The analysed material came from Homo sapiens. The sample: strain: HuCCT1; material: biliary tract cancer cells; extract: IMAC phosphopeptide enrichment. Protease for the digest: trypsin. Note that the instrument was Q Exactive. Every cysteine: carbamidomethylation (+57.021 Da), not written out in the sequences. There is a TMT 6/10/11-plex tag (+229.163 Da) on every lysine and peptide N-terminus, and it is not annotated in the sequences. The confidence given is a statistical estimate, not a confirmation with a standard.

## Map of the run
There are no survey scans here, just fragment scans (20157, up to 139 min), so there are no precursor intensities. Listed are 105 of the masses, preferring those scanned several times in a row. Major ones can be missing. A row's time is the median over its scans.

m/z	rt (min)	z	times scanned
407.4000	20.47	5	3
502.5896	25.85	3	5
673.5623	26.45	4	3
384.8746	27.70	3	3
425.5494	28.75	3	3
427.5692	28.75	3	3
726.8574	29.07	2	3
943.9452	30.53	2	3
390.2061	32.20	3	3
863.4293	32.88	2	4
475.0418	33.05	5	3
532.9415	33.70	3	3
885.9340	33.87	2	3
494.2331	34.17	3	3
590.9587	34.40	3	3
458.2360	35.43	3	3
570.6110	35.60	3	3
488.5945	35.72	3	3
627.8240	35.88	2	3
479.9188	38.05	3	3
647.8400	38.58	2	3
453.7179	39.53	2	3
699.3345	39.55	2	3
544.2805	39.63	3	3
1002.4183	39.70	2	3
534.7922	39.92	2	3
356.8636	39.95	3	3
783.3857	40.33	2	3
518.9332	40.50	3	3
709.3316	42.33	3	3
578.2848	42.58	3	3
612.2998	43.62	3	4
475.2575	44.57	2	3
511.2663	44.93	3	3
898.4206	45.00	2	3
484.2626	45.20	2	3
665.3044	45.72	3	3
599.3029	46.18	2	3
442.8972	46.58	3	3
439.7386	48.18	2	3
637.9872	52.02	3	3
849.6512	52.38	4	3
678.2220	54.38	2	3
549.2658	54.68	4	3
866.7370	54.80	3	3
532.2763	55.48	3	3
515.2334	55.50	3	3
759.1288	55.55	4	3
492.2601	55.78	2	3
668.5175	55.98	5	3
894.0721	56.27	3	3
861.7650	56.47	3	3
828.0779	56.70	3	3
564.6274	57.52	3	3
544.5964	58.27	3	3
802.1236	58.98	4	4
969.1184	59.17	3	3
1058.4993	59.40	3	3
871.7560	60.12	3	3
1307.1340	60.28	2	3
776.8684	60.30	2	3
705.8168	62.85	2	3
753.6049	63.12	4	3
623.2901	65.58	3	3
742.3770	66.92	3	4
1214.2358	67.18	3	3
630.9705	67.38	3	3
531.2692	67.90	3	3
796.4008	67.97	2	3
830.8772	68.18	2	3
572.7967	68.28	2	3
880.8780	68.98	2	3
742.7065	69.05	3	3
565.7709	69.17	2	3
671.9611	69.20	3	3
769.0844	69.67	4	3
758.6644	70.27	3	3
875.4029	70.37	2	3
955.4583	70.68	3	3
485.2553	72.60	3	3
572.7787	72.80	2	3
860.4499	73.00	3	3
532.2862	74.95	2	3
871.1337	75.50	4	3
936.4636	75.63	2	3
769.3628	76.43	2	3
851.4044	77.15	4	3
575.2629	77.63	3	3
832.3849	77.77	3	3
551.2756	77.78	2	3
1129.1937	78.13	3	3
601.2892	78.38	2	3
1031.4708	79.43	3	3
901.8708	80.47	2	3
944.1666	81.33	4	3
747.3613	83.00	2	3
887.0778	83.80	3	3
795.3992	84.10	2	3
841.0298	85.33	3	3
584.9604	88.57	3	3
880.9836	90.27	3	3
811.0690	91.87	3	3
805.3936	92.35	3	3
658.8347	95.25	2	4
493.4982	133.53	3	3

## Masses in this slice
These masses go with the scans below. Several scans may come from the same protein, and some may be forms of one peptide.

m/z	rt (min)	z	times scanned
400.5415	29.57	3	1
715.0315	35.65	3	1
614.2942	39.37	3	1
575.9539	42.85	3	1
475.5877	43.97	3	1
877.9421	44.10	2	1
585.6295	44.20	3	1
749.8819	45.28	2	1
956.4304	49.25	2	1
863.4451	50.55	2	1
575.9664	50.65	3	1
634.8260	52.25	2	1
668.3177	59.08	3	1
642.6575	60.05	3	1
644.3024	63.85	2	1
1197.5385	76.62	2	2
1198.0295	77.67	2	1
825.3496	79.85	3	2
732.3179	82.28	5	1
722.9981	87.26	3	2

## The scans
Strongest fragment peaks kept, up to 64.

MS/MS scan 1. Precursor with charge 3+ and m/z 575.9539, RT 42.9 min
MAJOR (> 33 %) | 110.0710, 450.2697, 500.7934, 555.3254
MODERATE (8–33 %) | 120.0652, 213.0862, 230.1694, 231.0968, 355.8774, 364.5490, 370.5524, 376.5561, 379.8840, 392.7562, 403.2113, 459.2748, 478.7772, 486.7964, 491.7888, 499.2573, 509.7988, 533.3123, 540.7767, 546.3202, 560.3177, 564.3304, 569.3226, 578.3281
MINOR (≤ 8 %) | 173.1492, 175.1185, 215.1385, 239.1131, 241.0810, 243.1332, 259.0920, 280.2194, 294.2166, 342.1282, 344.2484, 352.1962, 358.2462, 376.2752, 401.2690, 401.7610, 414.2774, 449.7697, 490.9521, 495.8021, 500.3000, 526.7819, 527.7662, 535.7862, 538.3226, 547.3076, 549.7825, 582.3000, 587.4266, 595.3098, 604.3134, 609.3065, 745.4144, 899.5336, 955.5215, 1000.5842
Proposed peptide: KQS[+79.9663]DTHLEET
Probability: 95%
Lower-ranked matches: n/a
From: Programmed cell death 1 ligand 1 (CD274, Q9NZQ7)
What each peak is:
m/z 120.0652: y1
m/z 587.4266: b1
m/z 294.2166: b1^2
m/z 358.2462: b2^2
m/z 499.2573: b4^2
m/z 549.7825: b5^2
m/z 231.0968: y2-H2O
m/z 392.7562: b3-H3PO4^2
m/z 899.5336: b4-H3PO4
m/z 450.2697: b4-H3PO4^2
m/z 1000.5842: b5-H3PO4
m/z 500.7934: b5-H3PO4^2
m/z 540.7767: b5-H2O^2
m/z 569.3226: b6-H3PO4^2
m/z 609.3065: b6-H2O^2
m/z 215.1385: internal LE-CO
m/z 239.1131: internal TH
m/z 241.0810: internal EE-H2O
m/z 243.1332: internal LE
m/z 259.0920: internal EE
m/z 352.1962: internal THL
m/z 110.0710: H immonium
m/z 230.1694: tag ion

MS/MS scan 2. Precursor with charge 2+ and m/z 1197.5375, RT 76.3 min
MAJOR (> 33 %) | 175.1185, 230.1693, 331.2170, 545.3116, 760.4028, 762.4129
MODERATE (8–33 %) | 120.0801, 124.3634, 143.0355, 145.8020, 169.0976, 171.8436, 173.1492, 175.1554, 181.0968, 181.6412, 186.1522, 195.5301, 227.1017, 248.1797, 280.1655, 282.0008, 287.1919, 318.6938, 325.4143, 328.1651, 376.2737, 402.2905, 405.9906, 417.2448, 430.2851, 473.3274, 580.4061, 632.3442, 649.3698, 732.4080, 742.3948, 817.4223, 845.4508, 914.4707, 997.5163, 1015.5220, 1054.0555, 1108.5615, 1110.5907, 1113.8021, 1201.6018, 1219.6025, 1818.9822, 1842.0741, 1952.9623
Proposed peptide: TVDSQGPT[+79.9663]PVCT[+79.9663]PTFLER
Probability: 99%
Lower-ranked matches: n/a
From: MKI67 FHA domain-interacting nucleolar phosphoprotein (NIFK, Q9BYG3)
What each peak is:
m/z 175.1185: y1
m/z 417.2448: y3
m/z 762.4129: y6
m/z 331.2170: b1
m/z 430.2851: b2
m/z 545.3116: b3
m/z 632.3442: b4
m/z 760.4028: b5
m/z 817.4223: b6
m/z 914.4707: b7
m/z 845.4508: y7-H3PO4
m/z 1201.6018: y10-H3PO4
m/z 742.3948: b5-H2O
m/z 997.5163: b8-H3PO4
m/z 402.2905: a2
m/z 732.4080: a5
m/z 120.0801: F immonium
m/z 230.1693: tag ion

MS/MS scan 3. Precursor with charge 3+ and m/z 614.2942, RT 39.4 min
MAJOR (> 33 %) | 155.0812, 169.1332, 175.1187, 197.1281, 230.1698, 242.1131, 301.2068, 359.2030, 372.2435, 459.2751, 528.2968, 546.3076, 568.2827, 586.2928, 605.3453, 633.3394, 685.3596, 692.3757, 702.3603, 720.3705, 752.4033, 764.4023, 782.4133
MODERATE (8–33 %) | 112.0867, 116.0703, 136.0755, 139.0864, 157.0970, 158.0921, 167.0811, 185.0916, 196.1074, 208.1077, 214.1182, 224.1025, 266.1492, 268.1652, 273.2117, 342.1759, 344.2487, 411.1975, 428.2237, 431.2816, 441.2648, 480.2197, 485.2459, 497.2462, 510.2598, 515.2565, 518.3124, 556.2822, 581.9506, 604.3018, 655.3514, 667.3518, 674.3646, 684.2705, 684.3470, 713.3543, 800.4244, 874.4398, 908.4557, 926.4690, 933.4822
Proposed peptide: AASSSSPGSPVASS[+79.9663]PSR
Probability: 95%
Lower-ranked matches: n/a
From: Golgi-specific brefeldin A-resistance guanine nucleotide exchange factor 1 (GBF1, Q92538)
What each peak is:
m/z 175.1187: y1
m/z 359.2030: y3
m/z 684.2705: y6
m/z 301.2068: b1
m/z 372.2435: b2
m/z 459.2751: b3
m/z 546.3076: b4
m/z 633.3394: b5
m/z 720.3705: b6
m/z 874.4398: b8
m/z 158.0921: y1-NH3
m/z 342.1759: y3-NH3
m/z 428.2237: y4-H3PO4
m/z 515.2565: y5-H3PO4
m/z 586.2928: y6-H3PO4
m/z 685.3596: y7-H3PO4
m/z 782.4133: y8-H3PO4
m/z 926.4690: y10-H3PO4
m/z 441.2648: b3-H2O
m/z 528.2968: b4-H2O
m/z 702.3603: b6-H2O
m/z 273.2117: a1
m/z 344.2487: a2
m/z 431.2816: a3
m/z 518.3124: a4
m/z 605.3453: a5
m/z 692.3757: a6
m/z 155.0812: internal PG
m/z 157.0970: internal SP-CO
m/z 167.0811: internal SP-H2O
m/z 169.1332: internal PV-CO
m/z 185.0916: internal SP
m/z 197.1281: internal PV
m/z 224.1025: internal SPG-H2O
m/z 242.1131: internal SPG
m/z 268.1652: internal PVA
m/z 112.0867: R-NH3 immonium
m/z 230.1698: tag ion

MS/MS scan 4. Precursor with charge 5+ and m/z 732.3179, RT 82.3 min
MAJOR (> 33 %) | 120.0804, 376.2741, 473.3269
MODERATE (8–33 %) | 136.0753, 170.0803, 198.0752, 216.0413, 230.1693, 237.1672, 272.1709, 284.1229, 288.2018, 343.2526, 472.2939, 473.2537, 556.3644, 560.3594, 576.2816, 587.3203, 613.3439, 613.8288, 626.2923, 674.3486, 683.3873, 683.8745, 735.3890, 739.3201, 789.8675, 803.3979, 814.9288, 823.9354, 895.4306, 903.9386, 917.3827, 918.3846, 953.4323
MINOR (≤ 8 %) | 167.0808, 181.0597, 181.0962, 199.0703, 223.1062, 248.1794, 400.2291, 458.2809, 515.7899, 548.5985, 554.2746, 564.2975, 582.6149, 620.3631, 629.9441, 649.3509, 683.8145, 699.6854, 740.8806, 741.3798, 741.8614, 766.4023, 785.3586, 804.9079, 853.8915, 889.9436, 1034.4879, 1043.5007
Proposed peptide: LEDSEVRS[+79.9663]VAS[+79.9663]NQSEMEFS[+79.9663]SLQDM[+15.9949]PK
Probability: 30%
Lower-ranked matches: LEDSEVRS[+79.9663]VAS[+79.9663]NQS[+79.9663]EMEFSSLQDM[+15.9949]PK [30%]; LEDSEVRS[+79.9663]VAS[+79.9663]NQSEMEFSS[+79.9663]LQDM[+15.9949]PK [25%]
The site of the modification is ambiguous.
From: Cell cycle and apoptosis regulator protein 2 (CCAR2, Q8N163)
What each peak is (best match):
m/z 376.2741: y1
m/z 473.3269: y2
m/z 237.1672: y2^2
m/z 620.3631: y3
m/z 735.3890: y4
m/z 343.2526: b1
m/z 472.2939: b2
m/z 587.3203: b3
m/z 674.3486: b4
m/z 803.3979: b5
m/z 556.3644: y3-CH4SO
m/z 918.3846: y13-H2O^2
m/z 564.2975: b8-H3PO4^2
m/z 613.8288: b9-H3PO4^2
m/z 649.3509: b10-H3PO4^2
m/z 789.8675: b12-H3PO4^2
m/z 853.8915: b13-H3PO4^2
m/z 120.0804: F immonium
m/z 230.1693: tag ion

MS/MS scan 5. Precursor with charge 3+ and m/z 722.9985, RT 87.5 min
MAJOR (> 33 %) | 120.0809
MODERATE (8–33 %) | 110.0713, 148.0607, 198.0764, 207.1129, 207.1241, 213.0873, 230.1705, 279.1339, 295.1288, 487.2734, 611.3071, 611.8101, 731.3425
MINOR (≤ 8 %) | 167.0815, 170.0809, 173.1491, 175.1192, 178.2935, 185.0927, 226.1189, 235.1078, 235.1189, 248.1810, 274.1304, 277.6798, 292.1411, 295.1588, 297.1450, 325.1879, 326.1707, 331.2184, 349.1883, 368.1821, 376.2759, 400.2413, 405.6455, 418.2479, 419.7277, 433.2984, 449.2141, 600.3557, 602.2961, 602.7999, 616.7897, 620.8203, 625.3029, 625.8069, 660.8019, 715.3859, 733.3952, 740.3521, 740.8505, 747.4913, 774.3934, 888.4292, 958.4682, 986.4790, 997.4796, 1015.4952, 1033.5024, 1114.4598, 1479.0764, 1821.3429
Proposed peptide: TSS[+79.9663]LDNEGPHPDLLSFE
Probability: 45%
Lower-ranked matches: TSSLDNEGPHPDLLS[+79.9663]FE [45%]
The site of the modification is ambiguous.
From: Uncharacterized protein C1orf226 (C1orf226, A1L170)
What each peak is (best match):
m/z 148.0607: y1
m/z 295.1288: y2
m/z 331.2184: b1
m/z 418.2479: b2
m/z 400.2413: b2-H2O
m/z 487.2734: b3-H3PO4
m/z 600.3557: b4-H3PO4
m/z 715.3859: b5-H3PO4
m/z 958.4682: b7-H3PO4
m/z 1015.4952: b8-H3PO4
m/z 625.3029: b10-H3PO4^2
m/z 731.3425: b12-H3PO4^2
m/z 185.0927: internal PD-CO
m/z 207.1129: internal SF-CO
m/z 207.1241: internal PH-CO
m/z 213.0873: internal PD
m/z 235.1078: internal SF
m/z 235.1189: internal PH
m/z 292.1411: internal GPH
m/z 326.1707: internal PDL
m/z 110.0713: H immonium
m/z 120.0809: F immonium
m/z 230.1705: tag ion

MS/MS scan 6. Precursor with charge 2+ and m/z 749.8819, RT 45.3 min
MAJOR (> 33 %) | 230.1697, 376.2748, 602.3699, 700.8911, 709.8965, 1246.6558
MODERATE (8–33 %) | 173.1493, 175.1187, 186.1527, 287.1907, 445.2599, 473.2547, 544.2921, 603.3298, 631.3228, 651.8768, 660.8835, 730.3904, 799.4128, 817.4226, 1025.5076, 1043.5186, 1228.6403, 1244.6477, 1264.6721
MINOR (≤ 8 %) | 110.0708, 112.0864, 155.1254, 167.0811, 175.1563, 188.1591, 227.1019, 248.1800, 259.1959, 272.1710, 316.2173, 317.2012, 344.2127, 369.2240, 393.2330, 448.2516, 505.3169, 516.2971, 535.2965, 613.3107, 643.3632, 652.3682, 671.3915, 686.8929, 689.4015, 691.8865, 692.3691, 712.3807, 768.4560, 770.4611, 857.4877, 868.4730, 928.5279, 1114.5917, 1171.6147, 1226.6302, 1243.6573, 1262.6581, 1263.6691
Proposed peptide: GGEASVS[+79.9663]PEK
Probability: 99%
Lower-ranked matches: n/a
From: Treacle protein (TCOF1, Q13428)
What each peak is:
m/z 376.2748: y1
m/z 505.3169: y2
m/z 602.3699: y3
m/z 287.1907: b1
m/z 344.2127: b2
m/z 473.2547: b3
m/z 544.2921: b4
m/z 631.3228: b5
m/z 730.3904: b6
m/z 671.3915: y4-H3PO4
m/z 770.4611: y5-H3PO4
m/z 857.4877: y6-H3PO4
m/z 928.5279: y7-H3PO4
m/z 1114.5917: y9-H3PO4
m/z 613.3107: b5-H2O
m/z 712.3807: b6-H2O
m/z 799.4128: b7-H3PO4
m/z 1025.5076: b9-H3PO4
m/z 259.1959: a1
m/z 316.2173: a2
m/z 445.2599: a3
m/z 516.2971: a4
m/z 603.3298: a5
m/z 700.8911: parent-H3PO4^2
m/z 227.1019: internal PE
m/z 230.1697: tag ion

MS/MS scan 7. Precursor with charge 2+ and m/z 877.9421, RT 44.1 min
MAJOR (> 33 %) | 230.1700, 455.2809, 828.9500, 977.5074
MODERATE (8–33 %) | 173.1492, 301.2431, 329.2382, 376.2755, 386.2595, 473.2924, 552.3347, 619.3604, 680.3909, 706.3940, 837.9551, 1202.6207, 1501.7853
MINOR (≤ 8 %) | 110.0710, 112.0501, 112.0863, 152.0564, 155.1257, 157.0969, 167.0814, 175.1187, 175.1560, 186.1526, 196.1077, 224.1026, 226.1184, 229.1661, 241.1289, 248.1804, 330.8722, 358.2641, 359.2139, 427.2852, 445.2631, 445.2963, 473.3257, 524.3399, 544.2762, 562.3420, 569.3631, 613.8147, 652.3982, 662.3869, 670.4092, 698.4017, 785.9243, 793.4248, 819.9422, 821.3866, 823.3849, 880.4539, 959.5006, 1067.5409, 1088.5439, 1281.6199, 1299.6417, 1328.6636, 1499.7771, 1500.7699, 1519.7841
Proposed peptide: VGS[+79.9663]PQPSSSGGEK
Probability: 99%
Lower-ranked matches: n/a
From: ATP-dependent DNA helicase Q4 (RECQL4, O94761)
What each peak is:
m/z 376.2755: y1
m/z 562.3420: y3
m/z 619.3604: y4
m/z 706.3940: y5
m/z 793.4248: y6
m/z 880.4539: y7
m/z 977.5074: y8
m/z 1202.6207: y10
m/z 329.2382: b1
m/z 386.2595: b2
m/z 959.5006: y8-H2O
m/z 1088.5439: y9-NH3
m/z 1328.6636: y12-H3PO4
m/z 455.2809: b3-H3PO4
m/z 552.3347: b4-H3PO4
m/z 680.3909: b5-H3PO4
m/z 1281.6199: b12-H3PO4
m/z 301.2431: a1
m/z 358.2641: a2
m/z 828.9500: parent-H3PO4^2
m/z 226.1184: internal PQ
m/z 230.1700: tag ion

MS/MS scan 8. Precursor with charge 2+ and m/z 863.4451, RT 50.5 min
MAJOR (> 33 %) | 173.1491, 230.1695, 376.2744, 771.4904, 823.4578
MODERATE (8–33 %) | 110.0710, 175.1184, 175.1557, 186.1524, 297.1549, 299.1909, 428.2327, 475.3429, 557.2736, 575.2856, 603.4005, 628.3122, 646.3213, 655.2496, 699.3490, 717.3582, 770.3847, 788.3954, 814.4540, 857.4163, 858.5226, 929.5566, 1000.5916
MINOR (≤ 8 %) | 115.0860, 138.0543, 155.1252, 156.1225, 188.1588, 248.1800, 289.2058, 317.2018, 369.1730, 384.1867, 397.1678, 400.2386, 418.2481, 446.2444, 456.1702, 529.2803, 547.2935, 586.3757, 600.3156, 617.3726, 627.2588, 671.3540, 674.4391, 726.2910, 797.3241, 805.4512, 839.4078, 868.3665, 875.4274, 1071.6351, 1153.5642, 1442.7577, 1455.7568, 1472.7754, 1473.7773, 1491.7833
Proposed peptide: S[+79.9663]EEAAASPAQVK
Probability: 99%
Lower-ranked matches: n/a
From: Treacle protein (TCOF1, Q13428)
What each peak is:
m/z 376.2744: y1
m/z 475.3429: y2
m/z 603.4005: y3
m/z 674.4391: y4
m/z 771.4904: y5
m/z 858.5226: y6
m/z 929.5566: y7
m/z 1000.5916: y8
m/z 1071.6351: y9
m/z 397.1678: b1
m/z 655.2496: b3
m/z 726.2910: b4
m/z 797.3241: b5
m/z 868.3665: b6
m/z 586.3757: y3-NH3
m/z 428.2327: b2-H3PO4
m/z 557.2736: b3-H3PO4
m/z 628.3122: b4-H3PO4
m/z 699.3490: b5-H3PO4
m/z 770.3847: b6-H3PO4
m/z 857.4163: b7-H3PO4
m/z 1153.5642: b10-H3PO4
m/z 369.1730: a1
m/z 627.2588: a3
m/z 814.4540: parent-H3PO4^2
m/z 297.1549: internal PAQ
m/z 384.1867: internal SPAQ
m/z 230.1695: tag ion

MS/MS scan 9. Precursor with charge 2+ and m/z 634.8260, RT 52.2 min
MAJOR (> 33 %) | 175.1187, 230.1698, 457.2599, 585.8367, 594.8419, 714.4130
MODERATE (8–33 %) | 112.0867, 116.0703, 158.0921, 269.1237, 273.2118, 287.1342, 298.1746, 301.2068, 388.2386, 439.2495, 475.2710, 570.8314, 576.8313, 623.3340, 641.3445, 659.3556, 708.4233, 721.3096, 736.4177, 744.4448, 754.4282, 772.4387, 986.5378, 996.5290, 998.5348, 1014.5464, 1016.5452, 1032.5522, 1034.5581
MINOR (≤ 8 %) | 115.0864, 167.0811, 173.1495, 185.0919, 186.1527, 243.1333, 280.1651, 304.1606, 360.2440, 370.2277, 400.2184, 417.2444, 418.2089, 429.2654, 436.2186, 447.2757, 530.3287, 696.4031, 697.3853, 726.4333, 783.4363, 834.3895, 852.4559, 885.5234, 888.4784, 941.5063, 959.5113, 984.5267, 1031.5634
Proposed peptide: ASS[+79.9663]PSLIER
Probability: 98%
Lower-ranked matches: n/a
From: Uncharacterized protein C1orf226 (C1orf226, A1L170)
What each peak is:
m/z 175.1187: y1
m/z 304.1606: y2
m/z 417.2444: y3
m/z 530.3287: y4
m/z 714.4130: y6
m/z 301.2068: b1
m/z 388.2386: b2
m/z 158.0921: y1-NH3
m/z 287.1342: y2-NH3
m/z 400.2184: y3-NH3
m/z 696.4031: y6-H2O
m/z 697.3853: y6-NH3
m/z 783.4363: y7-H3PO4
m/z 370.2277: b2-H2O
m/z 457.2599: b3-H3PO4
m/z 641.3445: b5-H3PO4
m/z 721.3096: b5-H2O
m/z 754.4282: b6-H3PO4
m/z 834.3895: b6-H2O
m/z 273.2118: a1
m/z 360.2440: a2
m/z 585.8367: parent-H3PO4^2
m/z 167.0811: internal PS-H2O
m/z 185.0919: internal PS
m/z 243.1333: internal IE
m/z 280.1651: internal PSL-H2O
m/z 298.1746: internal PSL
m/z 112.0867: R-NH3 immonium
m/z 230.1698: tag ion

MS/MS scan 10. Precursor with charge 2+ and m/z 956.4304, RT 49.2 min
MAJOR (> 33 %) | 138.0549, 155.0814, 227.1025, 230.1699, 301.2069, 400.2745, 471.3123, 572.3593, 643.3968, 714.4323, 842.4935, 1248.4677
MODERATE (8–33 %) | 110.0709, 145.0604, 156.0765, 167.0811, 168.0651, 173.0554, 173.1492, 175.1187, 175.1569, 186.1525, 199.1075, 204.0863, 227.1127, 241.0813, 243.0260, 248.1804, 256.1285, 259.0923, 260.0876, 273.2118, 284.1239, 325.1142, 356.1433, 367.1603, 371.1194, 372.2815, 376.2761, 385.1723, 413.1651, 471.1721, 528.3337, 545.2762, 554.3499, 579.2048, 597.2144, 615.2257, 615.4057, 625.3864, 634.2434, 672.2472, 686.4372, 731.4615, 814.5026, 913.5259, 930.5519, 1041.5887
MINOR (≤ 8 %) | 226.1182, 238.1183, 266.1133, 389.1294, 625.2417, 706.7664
Proposed peptide: AVATAAQAQT[+79.9663]GPEEDSG
Probability: 65%
Lower-ranked matches: AVATAAQAQTGPEEDS[+79.9663]G [35%]
The site of the modification is ambiguous.
From: Treacle protein (TCOF1, Q13428)
What each peak is (best match):
m/z 301.2069: b1
m/z 400.2745: b2
m/z 471.3123: b3
m/z 572.3593: b4
m/z 643.3968: b5
m/z 714.4323: b6
m/z 842.4935: b7
m/z 913.5259: b8
m/z 1041.5887: b9
m/z 145.0604: y2-H2O
m/z 260.0876: y3-H2O
m/z 389.1294: y4-H2O
m/z 615.2257: y6-H2O
m/z 672.2472: y7-H2O
m/z 554.3499: b4-H2O
m/z 625.3864: b5-H2O
m/z 273.2118: a1
m/z 372.2815: a2
m/z 615.4057: a5
m/z 686.4372: a6
m/z 814.5026: a7
m/z 155.0814: internal GP
m/z 199.1075: internal PE-CO
m/z 227.1025: internal PE
m/z 241.0813: internal EE-H2O
m/z 259.0923: internal EE
m/z 266.1133: internal GPE-H2O
m/z 284.1239: internal GPE
m/z 356.1433: internal PEE
m/z 413.1651: internal GPEE
m/z 471.1721: internal PEED
m/z 230.1699: tag ion

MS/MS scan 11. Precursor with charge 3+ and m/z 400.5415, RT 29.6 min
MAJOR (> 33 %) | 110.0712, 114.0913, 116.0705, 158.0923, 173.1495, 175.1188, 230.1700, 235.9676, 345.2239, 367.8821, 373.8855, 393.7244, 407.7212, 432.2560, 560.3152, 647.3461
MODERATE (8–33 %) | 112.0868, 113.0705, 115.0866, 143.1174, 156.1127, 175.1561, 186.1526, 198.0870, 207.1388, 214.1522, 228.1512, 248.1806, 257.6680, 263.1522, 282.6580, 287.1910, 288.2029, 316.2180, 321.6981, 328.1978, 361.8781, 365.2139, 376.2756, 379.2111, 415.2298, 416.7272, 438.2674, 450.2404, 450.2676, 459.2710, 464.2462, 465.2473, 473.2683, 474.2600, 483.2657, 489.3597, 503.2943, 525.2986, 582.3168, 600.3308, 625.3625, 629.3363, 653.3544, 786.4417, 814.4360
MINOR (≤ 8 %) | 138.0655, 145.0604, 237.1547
Proposed peptide: S[+79.9663]RSGASGLR
Probability: 98%
Lower-ranked matches: n/a
From: Isoform 2 of NHS-like protein 3 (NHSL3, Q9P206-2)
What each peak is:
m/z 175.1188: y1
m/z 288.2029: y2
m/z 345.2239: y3
m/z 432.2560: y4
m/z 503.2943: y5
m/z 560.3152: y6
m/z 647.3461: y7
m/z 158.0923: y1-NH3
m/z 328.1978: y3-NH3
m/z 415.2298: y4-NH3
m/z 629.3363: y7-H2O
m/z 228.1512: b2-H3PO4^2
m/z 379.2111: b6-H3PO4^2
m/z 814.4360: b7-H3PO4
m/z 407.7212: b7-H3PO4^2
m/z 367.8821: parent-H3PO4^3
m/z 112.0868: R-NH3 immonium
m/z 230.1700: tag ion

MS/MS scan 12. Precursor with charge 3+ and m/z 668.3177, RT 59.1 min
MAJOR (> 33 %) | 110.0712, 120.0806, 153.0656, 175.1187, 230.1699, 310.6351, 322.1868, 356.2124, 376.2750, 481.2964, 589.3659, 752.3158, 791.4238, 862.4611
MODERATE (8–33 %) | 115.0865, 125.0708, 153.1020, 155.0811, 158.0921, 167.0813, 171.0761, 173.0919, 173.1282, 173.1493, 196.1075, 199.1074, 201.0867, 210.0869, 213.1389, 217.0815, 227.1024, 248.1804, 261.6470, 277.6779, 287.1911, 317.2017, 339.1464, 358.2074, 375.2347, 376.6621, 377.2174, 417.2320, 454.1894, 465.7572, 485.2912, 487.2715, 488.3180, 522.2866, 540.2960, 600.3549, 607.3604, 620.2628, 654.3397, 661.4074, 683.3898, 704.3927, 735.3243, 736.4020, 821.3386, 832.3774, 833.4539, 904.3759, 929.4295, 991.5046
Proposed peptide: GS[+79.9663]PSGGSTAEASDTLSIR picked at isotope +1
Probability: 99%
Lower-ranked matches: n/a
From: Isoform 2 of NHS-like protein 3 (NHSL3, Q9P206-2) (or a close relative)
What each peak is:
m/z 175.1187: y1
m/z 375.2347: y3
m/z 488.3180: y4
m/z 589.3659: y5
m/z 704.3927: y6
m/z 791.4238: y7
m/z 862.4611: y8
m/z 991.5046: y9
m/z 287.1911: b1
m/z 454.1894: b2
m/z 752.3158: b6
m/z 158.0921: y1-NH3
m/z 358.2074: y3-NH3
m/z 356.2124: b2-H3PO4
m/z 540.2960: b4-H3PO4
m/z 620.2628: b4-H2O
m/z 654.3397: b6-H3PO4
m/z 821.3386: b7-H2O
m/z 230.1699: tag ion

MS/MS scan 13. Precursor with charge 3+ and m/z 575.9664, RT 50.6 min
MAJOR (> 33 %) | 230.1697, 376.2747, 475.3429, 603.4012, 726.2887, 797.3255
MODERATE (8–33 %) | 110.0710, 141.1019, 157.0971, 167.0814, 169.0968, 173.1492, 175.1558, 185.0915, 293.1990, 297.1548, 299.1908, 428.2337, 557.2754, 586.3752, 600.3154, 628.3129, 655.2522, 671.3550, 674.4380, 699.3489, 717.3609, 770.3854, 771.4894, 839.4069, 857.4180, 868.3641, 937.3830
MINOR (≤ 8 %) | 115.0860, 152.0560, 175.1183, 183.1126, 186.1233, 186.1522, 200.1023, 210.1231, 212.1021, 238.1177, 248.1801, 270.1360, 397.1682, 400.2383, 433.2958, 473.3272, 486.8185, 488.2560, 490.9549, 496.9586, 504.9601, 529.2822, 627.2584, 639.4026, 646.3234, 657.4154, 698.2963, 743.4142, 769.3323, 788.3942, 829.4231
Same neutral mass as scan 8, in a different charge state and at about the same time. Shared peaks include scan 8's b4, b5, b6, y1, y2, y3, y4 and y5.
Proposed peptide: S[+79.9663]EEAAASPAQVK
Probability: 99%
Lower-ranked matches: n/a
From: Treacle protein (TCOF1, Q13428)
What each peak is:
m/z 376.2747: y1
m/z 475.3429: y2
m/z 603.4012: y3
m/z 674.4380: y4
m/z 771.4894: y5
m/z 397.1682: b1
m/z 655.2522: b3
m/z 726.2887: b4
m/z 797.3255: b5
m/z 868.3641: b6
m/z 586.3752: y3-NH3
m/z 657.4154: y4-NH3
m/z 428.2337: b2-H3PO4
m/z 557.2754: b3-H3PO4
m/z 628.3129: b4-H3PO4
m/z 699.3489: b5-H3PO4
m/z 770.3854: b6-H3PO4
m/z 857.4180: b7-H3PO4
m/z 937.3830: b7-H2O
m/z 627.2584: a3
m/z 698.2963: a4
m/z 769.3323: a5
m/z 141.1019: internal PA-CO
m/z 157.0971: internal SP-CO
m/z 167.0814: internal SP-H2O
m/z 169.0968: internal PA
m/z 185.0915: internal SP
m/z 200.1023: internal AQ
m/z 297.1548: internal PAQ
m/z 230.1697: tag ion

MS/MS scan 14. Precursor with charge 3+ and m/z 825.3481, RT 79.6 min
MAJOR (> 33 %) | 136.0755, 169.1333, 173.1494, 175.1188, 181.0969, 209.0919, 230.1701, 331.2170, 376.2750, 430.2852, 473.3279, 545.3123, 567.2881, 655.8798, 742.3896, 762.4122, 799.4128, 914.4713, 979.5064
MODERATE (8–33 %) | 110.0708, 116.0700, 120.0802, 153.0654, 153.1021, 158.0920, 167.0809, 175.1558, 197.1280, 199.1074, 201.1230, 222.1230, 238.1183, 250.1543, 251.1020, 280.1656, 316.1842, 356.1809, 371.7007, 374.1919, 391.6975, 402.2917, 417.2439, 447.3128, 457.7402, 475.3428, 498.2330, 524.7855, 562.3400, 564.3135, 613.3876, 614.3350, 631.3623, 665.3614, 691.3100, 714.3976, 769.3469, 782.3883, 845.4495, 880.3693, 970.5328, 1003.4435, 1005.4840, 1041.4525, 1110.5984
Against scan 2, the neutral mass is about 79.96 Da heavier. The peaks in common include scan 2's b1, b2, b3, y1, y3 and y6.
Proposed peptide: TVDS[+79.9663]QGPT[+79.9663]PVCT[+79.9663]PTFLER
Probability: 98%
Lower-ranked matches: n/a
From: MKI67 FHA domain-interacting nucleolar phosphoprotein (NIFK, Q9BYG3)
What each peak is:
m/z 175.1188: y1
m/z 417.2439: y3
m/z 564.3135: y4
m/z 665.3614: y5
m/z 762.4122: y6
m/z 331.2170: b1
m/z 430.2852: b2
m/z 545.3123: b3
m/z 158.0920: y1-NH3
m/z 845.4495: y7-H3PO4
m/z 1005.4840: y8-H3PO4
m/z 614.3350: b4-H3PO4
m/z 742.3896: b5-H3PO4
m/z 799.4128: b6-H3PO4
m/z 880.3693: b6-NH3
m/z 402.2917: a2
m/z 120.0802: F immonium
m/z 230.1701: tag ion

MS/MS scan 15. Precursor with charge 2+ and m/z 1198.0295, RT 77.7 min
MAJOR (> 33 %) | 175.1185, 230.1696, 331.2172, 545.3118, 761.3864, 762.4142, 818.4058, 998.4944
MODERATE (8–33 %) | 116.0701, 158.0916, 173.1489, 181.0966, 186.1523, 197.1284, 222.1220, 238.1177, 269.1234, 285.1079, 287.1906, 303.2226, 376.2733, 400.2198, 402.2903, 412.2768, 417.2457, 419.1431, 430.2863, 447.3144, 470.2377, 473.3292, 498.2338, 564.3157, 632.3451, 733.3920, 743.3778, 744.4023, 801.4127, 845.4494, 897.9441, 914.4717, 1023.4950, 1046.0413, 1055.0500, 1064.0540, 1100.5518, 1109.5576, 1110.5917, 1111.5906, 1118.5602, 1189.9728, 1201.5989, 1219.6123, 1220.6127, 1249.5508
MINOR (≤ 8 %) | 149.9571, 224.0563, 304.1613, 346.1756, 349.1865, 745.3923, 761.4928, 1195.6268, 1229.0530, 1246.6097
Proposed peptide: TVDSQGPT[+79.9663]PVCT[+79.9663]PTFLER picked at isotope +1
Probability: 98%
Lower-ranked matches: n/a
From: MKI67 FHA domain-interacting nucleolar phosphoprotein (NIFK, Q9BYG3)
What each peak is:
m/z 175.1185: y1
m/z 304.1613: y2
m/z 417.2457: y3
m/z 564.3157: y4
m/z 762.4142: y6
m/z 331.2172: b1
m/z 430.2863: b2
m/z 545.3118: b3
m/z 632.3451: b4
m/z 914.4717: b7
m/z 158.0916: y1-NH3
m/z 400.2198: y3-NH3
m/z 744.4023: y6-H2O
m/z 745.3923: y6-NH3
m/z 845.4494: y7-H3PO4
m/z 1201.5989: y10-H3PO4
m/z 412.2768: b2-H2O
m/z 743.3778: b5-NH3
m/z 303.2226: a1
m/z 402.2903: a2
m/z 197.1284: internal PV
m/z 346.1756: internal PTF
m/z 230.1696: tag ion

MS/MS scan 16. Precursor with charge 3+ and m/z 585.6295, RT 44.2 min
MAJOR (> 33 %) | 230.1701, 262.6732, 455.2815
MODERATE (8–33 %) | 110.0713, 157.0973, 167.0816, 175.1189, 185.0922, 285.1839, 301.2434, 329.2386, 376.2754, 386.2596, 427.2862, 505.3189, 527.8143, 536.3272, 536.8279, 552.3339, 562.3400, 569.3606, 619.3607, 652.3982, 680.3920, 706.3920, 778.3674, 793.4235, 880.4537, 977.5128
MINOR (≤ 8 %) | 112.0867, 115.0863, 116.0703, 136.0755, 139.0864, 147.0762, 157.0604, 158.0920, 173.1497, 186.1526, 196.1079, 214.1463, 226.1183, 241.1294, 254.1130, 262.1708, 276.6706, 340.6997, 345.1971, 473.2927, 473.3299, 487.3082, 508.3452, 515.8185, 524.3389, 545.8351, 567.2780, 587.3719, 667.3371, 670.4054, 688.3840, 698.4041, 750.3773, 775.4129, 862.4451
The same neutral mass as scan 7, at another charge and at about the same time. The peaks in common include that scan's b2, y1, y3, y4, y5, y6, y7 and y8.
Proposed peptide: VGS[+79.9663]PQPSSSGGEK
Probability: 99%
Lower-ranked matches: n/a
From: ATP-dependent DNA helicase Q4 (RECQL4, O94761)
What each peak is:
m/z 376.2754: y1
m/z 505.3189: y2
m/z 562.3400: y3
m/z 619.3607: y4
m/z 706.3920: y5
m/z 793.4235: y6
m/z 880.4537: y7
m/z 977.5128: y8
m/z 329.2386: b1
m/z 386.2596: b2
m/z 778.3674: b5
m/z 487.3082: y2-H2O
m/z 688.3840: y5-H2O
m/z 775.4129: y6-H2O
m/z 862.4451: y7-H2O
m/z 455.2815: b3-H3PO4
m/z 552.3339: b4-H3PO4
m/z 680.3920: b5-H3PO4
m/z 301.2434: a1
m/z 750.3773: a5
m/z 230.1701: tag ion

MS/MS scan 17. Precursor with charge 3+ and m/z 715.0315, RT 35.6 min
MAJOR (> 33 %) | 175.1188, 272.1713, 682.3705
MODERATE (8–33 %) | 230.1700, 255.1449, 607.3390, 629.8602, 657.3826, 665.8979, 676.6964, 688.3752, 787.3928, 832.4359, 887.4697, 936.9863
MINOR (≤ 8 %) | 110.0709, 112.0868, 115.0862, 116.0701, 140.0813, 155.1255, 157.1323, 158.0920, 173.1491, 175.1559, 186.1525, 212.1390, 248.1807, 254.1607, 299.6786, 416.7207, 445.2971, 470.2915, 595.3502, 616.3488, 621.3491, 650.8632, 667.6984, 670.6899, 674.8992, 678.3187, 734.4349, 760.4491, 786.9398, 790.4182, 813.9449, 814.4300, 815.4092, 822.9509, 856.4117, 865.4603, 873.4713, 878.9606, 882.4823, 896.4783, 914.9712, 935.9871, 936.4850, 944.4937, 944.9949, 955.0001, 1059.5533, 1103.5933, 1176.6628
Proposed peptide: TRETDKS[+79.9663]PTSTEPR
Probability: 90%
Lower-ranked matches: n/a
From: Centriole, cilia and spindle-associated protein (CCSAP, Q6IQ19)
What each peak is:
m/z 175.1188: y1
m/z 272.1713: y2
m/z 787.3928: y7
m/z 832.4359: b5
m/z 416.7207: b5^2
m/z 595.3502: b6^2
m/z 158.0920: y1-NH3
m/z 254.1607: y2-H2O
m/z 255.1449: y2-NH3
m/z 856.4117: y8-H3PO4
m/z 607.3390: y9-H3PO4^2
m/z 470.2915: b2-NH3
m/z 299.6786: b3-H2O^2
m/z 814.4300: b5-H2O
m/z 815.4092: b5-NH3
m/z 629.8602: b7-H3PO4^2
m/z 822.9509: b11-H3PO4^2
m/z 887.4697: b12-H3PO4^2
m/z 682.3705: parent-H3PO4^3
m/z 112.0868: R-NH3 immonium
m/z 230.1700: tag ion

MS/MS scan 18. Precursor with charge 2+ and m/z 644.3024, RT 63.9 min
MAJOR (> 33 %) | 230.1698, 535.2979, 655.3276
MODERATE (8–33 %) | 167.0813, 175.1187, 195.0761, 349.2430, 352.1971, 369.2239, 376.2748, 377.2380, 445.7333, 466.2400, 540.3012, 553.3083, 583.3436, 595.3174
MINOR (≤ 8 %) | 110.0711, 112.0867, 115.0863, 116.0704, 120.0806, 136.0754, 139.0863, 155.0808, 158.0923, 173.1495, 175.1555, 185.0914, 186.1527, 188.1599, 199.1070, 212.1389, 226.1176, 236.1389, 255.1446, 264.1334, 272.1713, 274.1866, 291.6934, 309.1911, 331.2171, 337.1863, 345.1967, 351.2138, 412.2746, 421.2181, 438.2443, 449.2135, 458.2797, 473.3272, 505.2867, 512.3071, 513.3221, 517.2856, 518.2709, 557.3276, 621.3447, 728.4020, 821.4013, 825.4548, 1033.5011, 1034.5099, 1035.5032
Proposed peptide: FYDPS[+79.9663]PPR
Probability: 99%
Lower-ranked matches: n/a
From: Girdin (CCDC88A, Q3V6T2)
What each peak is:
m/z 175.1187: y1
m/z 272.1713: y2
m/z 369.2239: y3
m/z 377.2380: b1
m/z 540.3012: b2
m/z 655.3276: b3
m/z 158.0923: y1-NH3
m/z 255.1446: y2-NH3
m/z 351.2138: y3-H2O
m/z 352.1971: y3-NH3
m/z 438.2443: y4-H3PO4
m/z 535.2979: y5-H3PO4
m/z 821.4013: b5-H3PO4
m/z 349.2430: a1
m/z 512.3071: a2
m/z 595.3174: parent-H3PO4^2
m/z 112.0867: R-NH3 immonium
m/z 120.0806: F immonium
m/z 136.0754: Y immonium
m/z 230.1698: tag ion

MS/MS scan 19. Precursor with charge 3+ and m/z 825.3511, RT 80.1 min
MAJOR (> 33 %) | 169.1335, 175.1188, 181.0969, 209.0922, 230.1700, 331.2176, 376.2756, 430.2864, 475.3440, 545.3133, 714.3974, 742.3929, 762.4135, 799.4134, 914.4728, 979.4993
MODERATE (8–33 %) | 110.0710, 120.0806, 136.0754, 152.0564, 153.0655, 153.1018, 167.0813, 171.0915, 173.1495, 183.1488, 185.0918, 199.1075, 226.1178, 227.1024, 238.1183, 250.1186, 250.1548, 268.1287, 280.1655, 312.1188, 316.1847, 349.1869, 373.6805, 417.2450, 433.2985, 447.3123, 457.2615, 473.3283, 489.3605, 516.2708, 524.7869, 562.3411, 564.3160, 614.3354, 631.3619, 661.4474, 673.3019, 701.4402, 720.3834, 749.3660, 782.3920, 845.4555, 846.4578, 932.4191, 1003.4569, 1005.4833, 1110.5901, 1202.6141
Same precursor as scan 14. The peaks in common include scan 14's b1, b2, b3, y1, y3, y4 and y6.
Proposed peptide: TVDS[+79.9663]QGPT[+79.9663]PVCT[+79.9663]PTFLER
Probability: 75%
Lower-ranked matches: n/a
From: MKI67 FHA domain-interacting nucleolar phosphoprotein (NIFK, Q9BYG3), if the peptide is right
What each peak is:
m/z 175.1188: y1
m/z 417.2450: y3
m/z 564.3160: y4
m/z 762.4135: y6
m/z 331.2176: b1
m/z 430.2864: b2
m/z 545.3133: b3
m/z 845.4555: y7-H3PO4
m/z 1005.4833: y8-H3PO4
m/z 614.3354: b4-H3PO4
m/z 742.3929: b5-H3PO4
m/z 799.4134: b6-H3PO4
m/z 120.0806: F immonium
m/z 230.1700: tag ion

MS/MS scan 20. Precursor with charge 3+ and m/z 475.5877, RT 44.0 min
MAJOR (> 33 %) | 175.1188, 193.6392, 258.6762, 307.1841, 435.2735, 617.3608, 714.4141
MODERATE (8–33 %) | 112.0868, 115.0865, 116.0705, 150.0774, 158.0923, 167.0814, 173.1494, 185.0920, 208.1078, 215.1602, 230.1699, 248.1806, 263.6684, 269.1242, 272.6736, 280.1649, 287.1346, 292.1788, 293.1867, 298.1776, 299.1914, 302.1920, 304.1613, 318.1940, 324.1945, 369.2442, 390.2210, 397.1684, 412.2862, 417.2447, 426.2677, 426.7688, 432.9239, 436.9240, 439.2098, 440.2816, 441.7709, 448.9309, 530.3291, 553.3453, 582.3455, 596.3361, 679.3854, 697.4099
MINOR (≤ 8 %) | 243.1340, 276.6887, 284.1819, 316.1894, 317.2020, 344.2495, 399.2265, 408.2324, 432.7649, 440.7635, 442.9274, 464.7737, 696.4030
Compared with scan 9, the neutral mass is about 156.10 Da heavier. Recurring here: that scan's y1, y2, y3, y4 and y6.
Proposed peptide: RASS[+79.9663]PSLIER
Probability: 80%
Lower-ranked matches: RAS[+79.9663]SPSLIER [20%]
The site of the modification is ambiguous.
From: Uncharacterized protein C1orf226 (C1orf226, A1L170)
What each peak is (best match):
m/z 175.1188: y1
m/z 304.1613: y2
m/z 417.2447: y3
m/z 530.3291: y4
m/z 617.3608: y5
m/z 714.4141: y6
m/z 193.6392: b1^2
m/z 272.6736: b3^2
m/z 158.0923: y1-NH3
m/z 287.1346: y2-NH3
m/z 696.4030: y6-H2O
m/z 440.2816: b2-NH3
m/z 263.6684: b3-H2O^2
m/z 307.1841: b4-H3PO4^2
m/z 399.2265: b6-H3PO4^2
m/z 439.2098: b6-H2O^2
m/z 442.9274: parent-H3PO4^3
m/z 167.0814: internal PS-H2O
m/z 185.0920: internal PS
m/z 243.1340: internal IE
m/z 280.1649: internal PSL-H2O
m/z 298.1776: internal PSL
m/z 112.0868: R-NH3 immonium
m/z 230.1699: tag ion

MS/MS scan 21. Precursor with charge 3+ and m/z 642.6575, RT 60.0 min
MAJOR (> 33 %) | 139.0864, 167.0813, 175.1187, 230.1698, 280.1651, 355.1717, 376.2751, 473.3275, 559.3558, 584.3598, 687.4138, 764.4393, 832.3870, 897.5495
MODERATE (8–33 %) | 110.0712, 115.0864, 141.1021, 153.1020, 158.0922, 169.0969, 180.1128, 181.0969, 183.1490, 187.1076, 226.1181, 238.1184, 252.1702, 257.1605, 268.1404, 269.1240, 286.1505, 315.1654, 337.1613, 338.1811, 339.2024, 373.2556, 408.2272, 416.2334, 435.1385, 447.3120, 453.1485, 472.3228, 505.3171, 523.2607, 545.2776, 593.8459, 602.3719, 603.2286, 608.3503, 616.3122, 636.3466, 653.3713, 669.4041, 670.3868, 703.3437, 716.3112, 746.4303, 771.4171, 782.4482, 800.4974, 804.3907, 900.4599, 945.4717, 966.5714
Compared with scan 6, the neutral mass is about 427.20 Da heavier. Recurring here: that scan's y1, y2 and y3. Moved by the same mass: that scan's b2 to 771.4171 (b7 here), b3 to 900.4599 (b8 here).
Proposed peptide: LGAGEGGEASVS[+79.9663]PEK
Probability: 75%
Lower-ranked matches: LGAGEGGEAS[+79.9663]VSPEK [15%]
The site of the modification is ambiguous.
From: Treacle protein (TCOF1, Q13428)
What each peak is (best match):
m/z 376.2751: y1
m/z 505.3171: y2
m/z 602.3719: y3
m/z 771.4171: b7
m/z 900.4599: b8
m/z 584.3598: y3-H2O
m/z 230.1698: tag ion

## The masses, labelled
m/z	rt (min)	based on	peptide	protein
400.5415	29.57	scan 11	S[+79.9663]RSGASGLR	NHSL3
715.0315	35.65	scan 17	TRETDKS[+79.9663]PTSTEPR	CCSAP
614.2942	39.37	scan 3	AASSSSPGSPVASS[+79.9663]PSR	GBF1
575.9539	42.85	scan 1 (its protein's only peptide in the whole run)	KQS[+79.9663]DTHLEET	CD274 (rests on one peptide)
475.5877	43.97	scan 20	RASS[+79.9663]PSLIER (site uncertain)	C1orf226
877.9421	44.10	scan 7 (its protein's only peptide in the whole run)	VGS[+79.9663]PQPSSSGGEK	RECQL4 (rests on one peptide)
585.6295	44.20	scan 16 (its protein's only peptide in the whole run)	VGS[+79.9663]PQPSSSGGEK	RECQL4 (rests on one peptide)
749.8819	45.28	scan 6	GGEASVS[+79.9663]PEK	TCOF1
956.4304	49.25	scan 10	AVATAAQAQT[+79.9663]GPEEDSG (site uncertain)	TCOF1
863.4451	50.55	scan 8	S[+79.9663]EEAAASPAQVK	TCOF1
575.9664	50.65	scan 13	S[+79.9663]EEAAASPAQVK	TCOF1
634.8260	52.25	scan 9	ASS[+79.9663]PSLIER	C1orf226
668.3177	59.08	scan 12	GS[+79.9663]PSGGSTAEASDTLSIR picked at isotope +1	NHSL3 (or a close relative)
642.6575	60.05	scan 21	LGAGEGGEASVS[+79.9663]PEK (site uncertain)	TCOF1
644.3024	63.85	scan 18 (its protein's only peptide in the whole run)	FYDPS[+79.9663]PPR	CCDC88A (rests on one peptide)
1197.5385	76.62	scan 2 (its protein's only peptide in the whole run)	TVDSQGPT[+79.9663]PVCT[+79.9663]PTFLER	NIFK (rests on one peptide)
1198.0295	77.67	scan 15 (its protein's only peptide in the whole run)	TVDSQGPT[+79.9663]PVCT[+79.9663]PTFLER picked at isotope +1	NIFK (rests on one peptide)
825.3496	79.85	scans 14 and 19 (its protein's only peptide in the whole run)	TVDS[+79.9663]QGPT[+79.9663]PVCT[+79.9663]PTFLER	NIFK (rests on one peptide)
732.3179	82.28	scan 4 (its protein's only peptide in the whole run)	LEDSEVRS[+79.9663]VAS[+79.9663]NQSEMEFS[+79.9663]SLQDM[+15.9949]PK (site uncertain)	CCAR2 (rests on one peptide)
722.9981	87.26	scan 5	TSS[+79.9663]LDNEGPHPDLLSFE (site uncertain)	C1orf226

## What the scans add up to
- Scans 5, 9 and 20: 3 peptides of Uncharacterized protein C1orf226 (C1orf226, A1L170). These scans cover residues 220-229 and 256-272 of its 272 residues.
- Scans 6, 8, 10, 13 and 21: 4 peptides of Treacle protein (TCOF1, Q13428). These scans cover residues 771-782, 853-869 and 1367-1381 of its 1488 residues.
- Scans 11 and 12: 2 peptides of Isoform 2 of NHS-like protein 3 (NHSL3, Q9P206-2). These scans cover residues 27-35 and 462-479 of its 1094 residues. 1 of the peptides could also come from a close relative.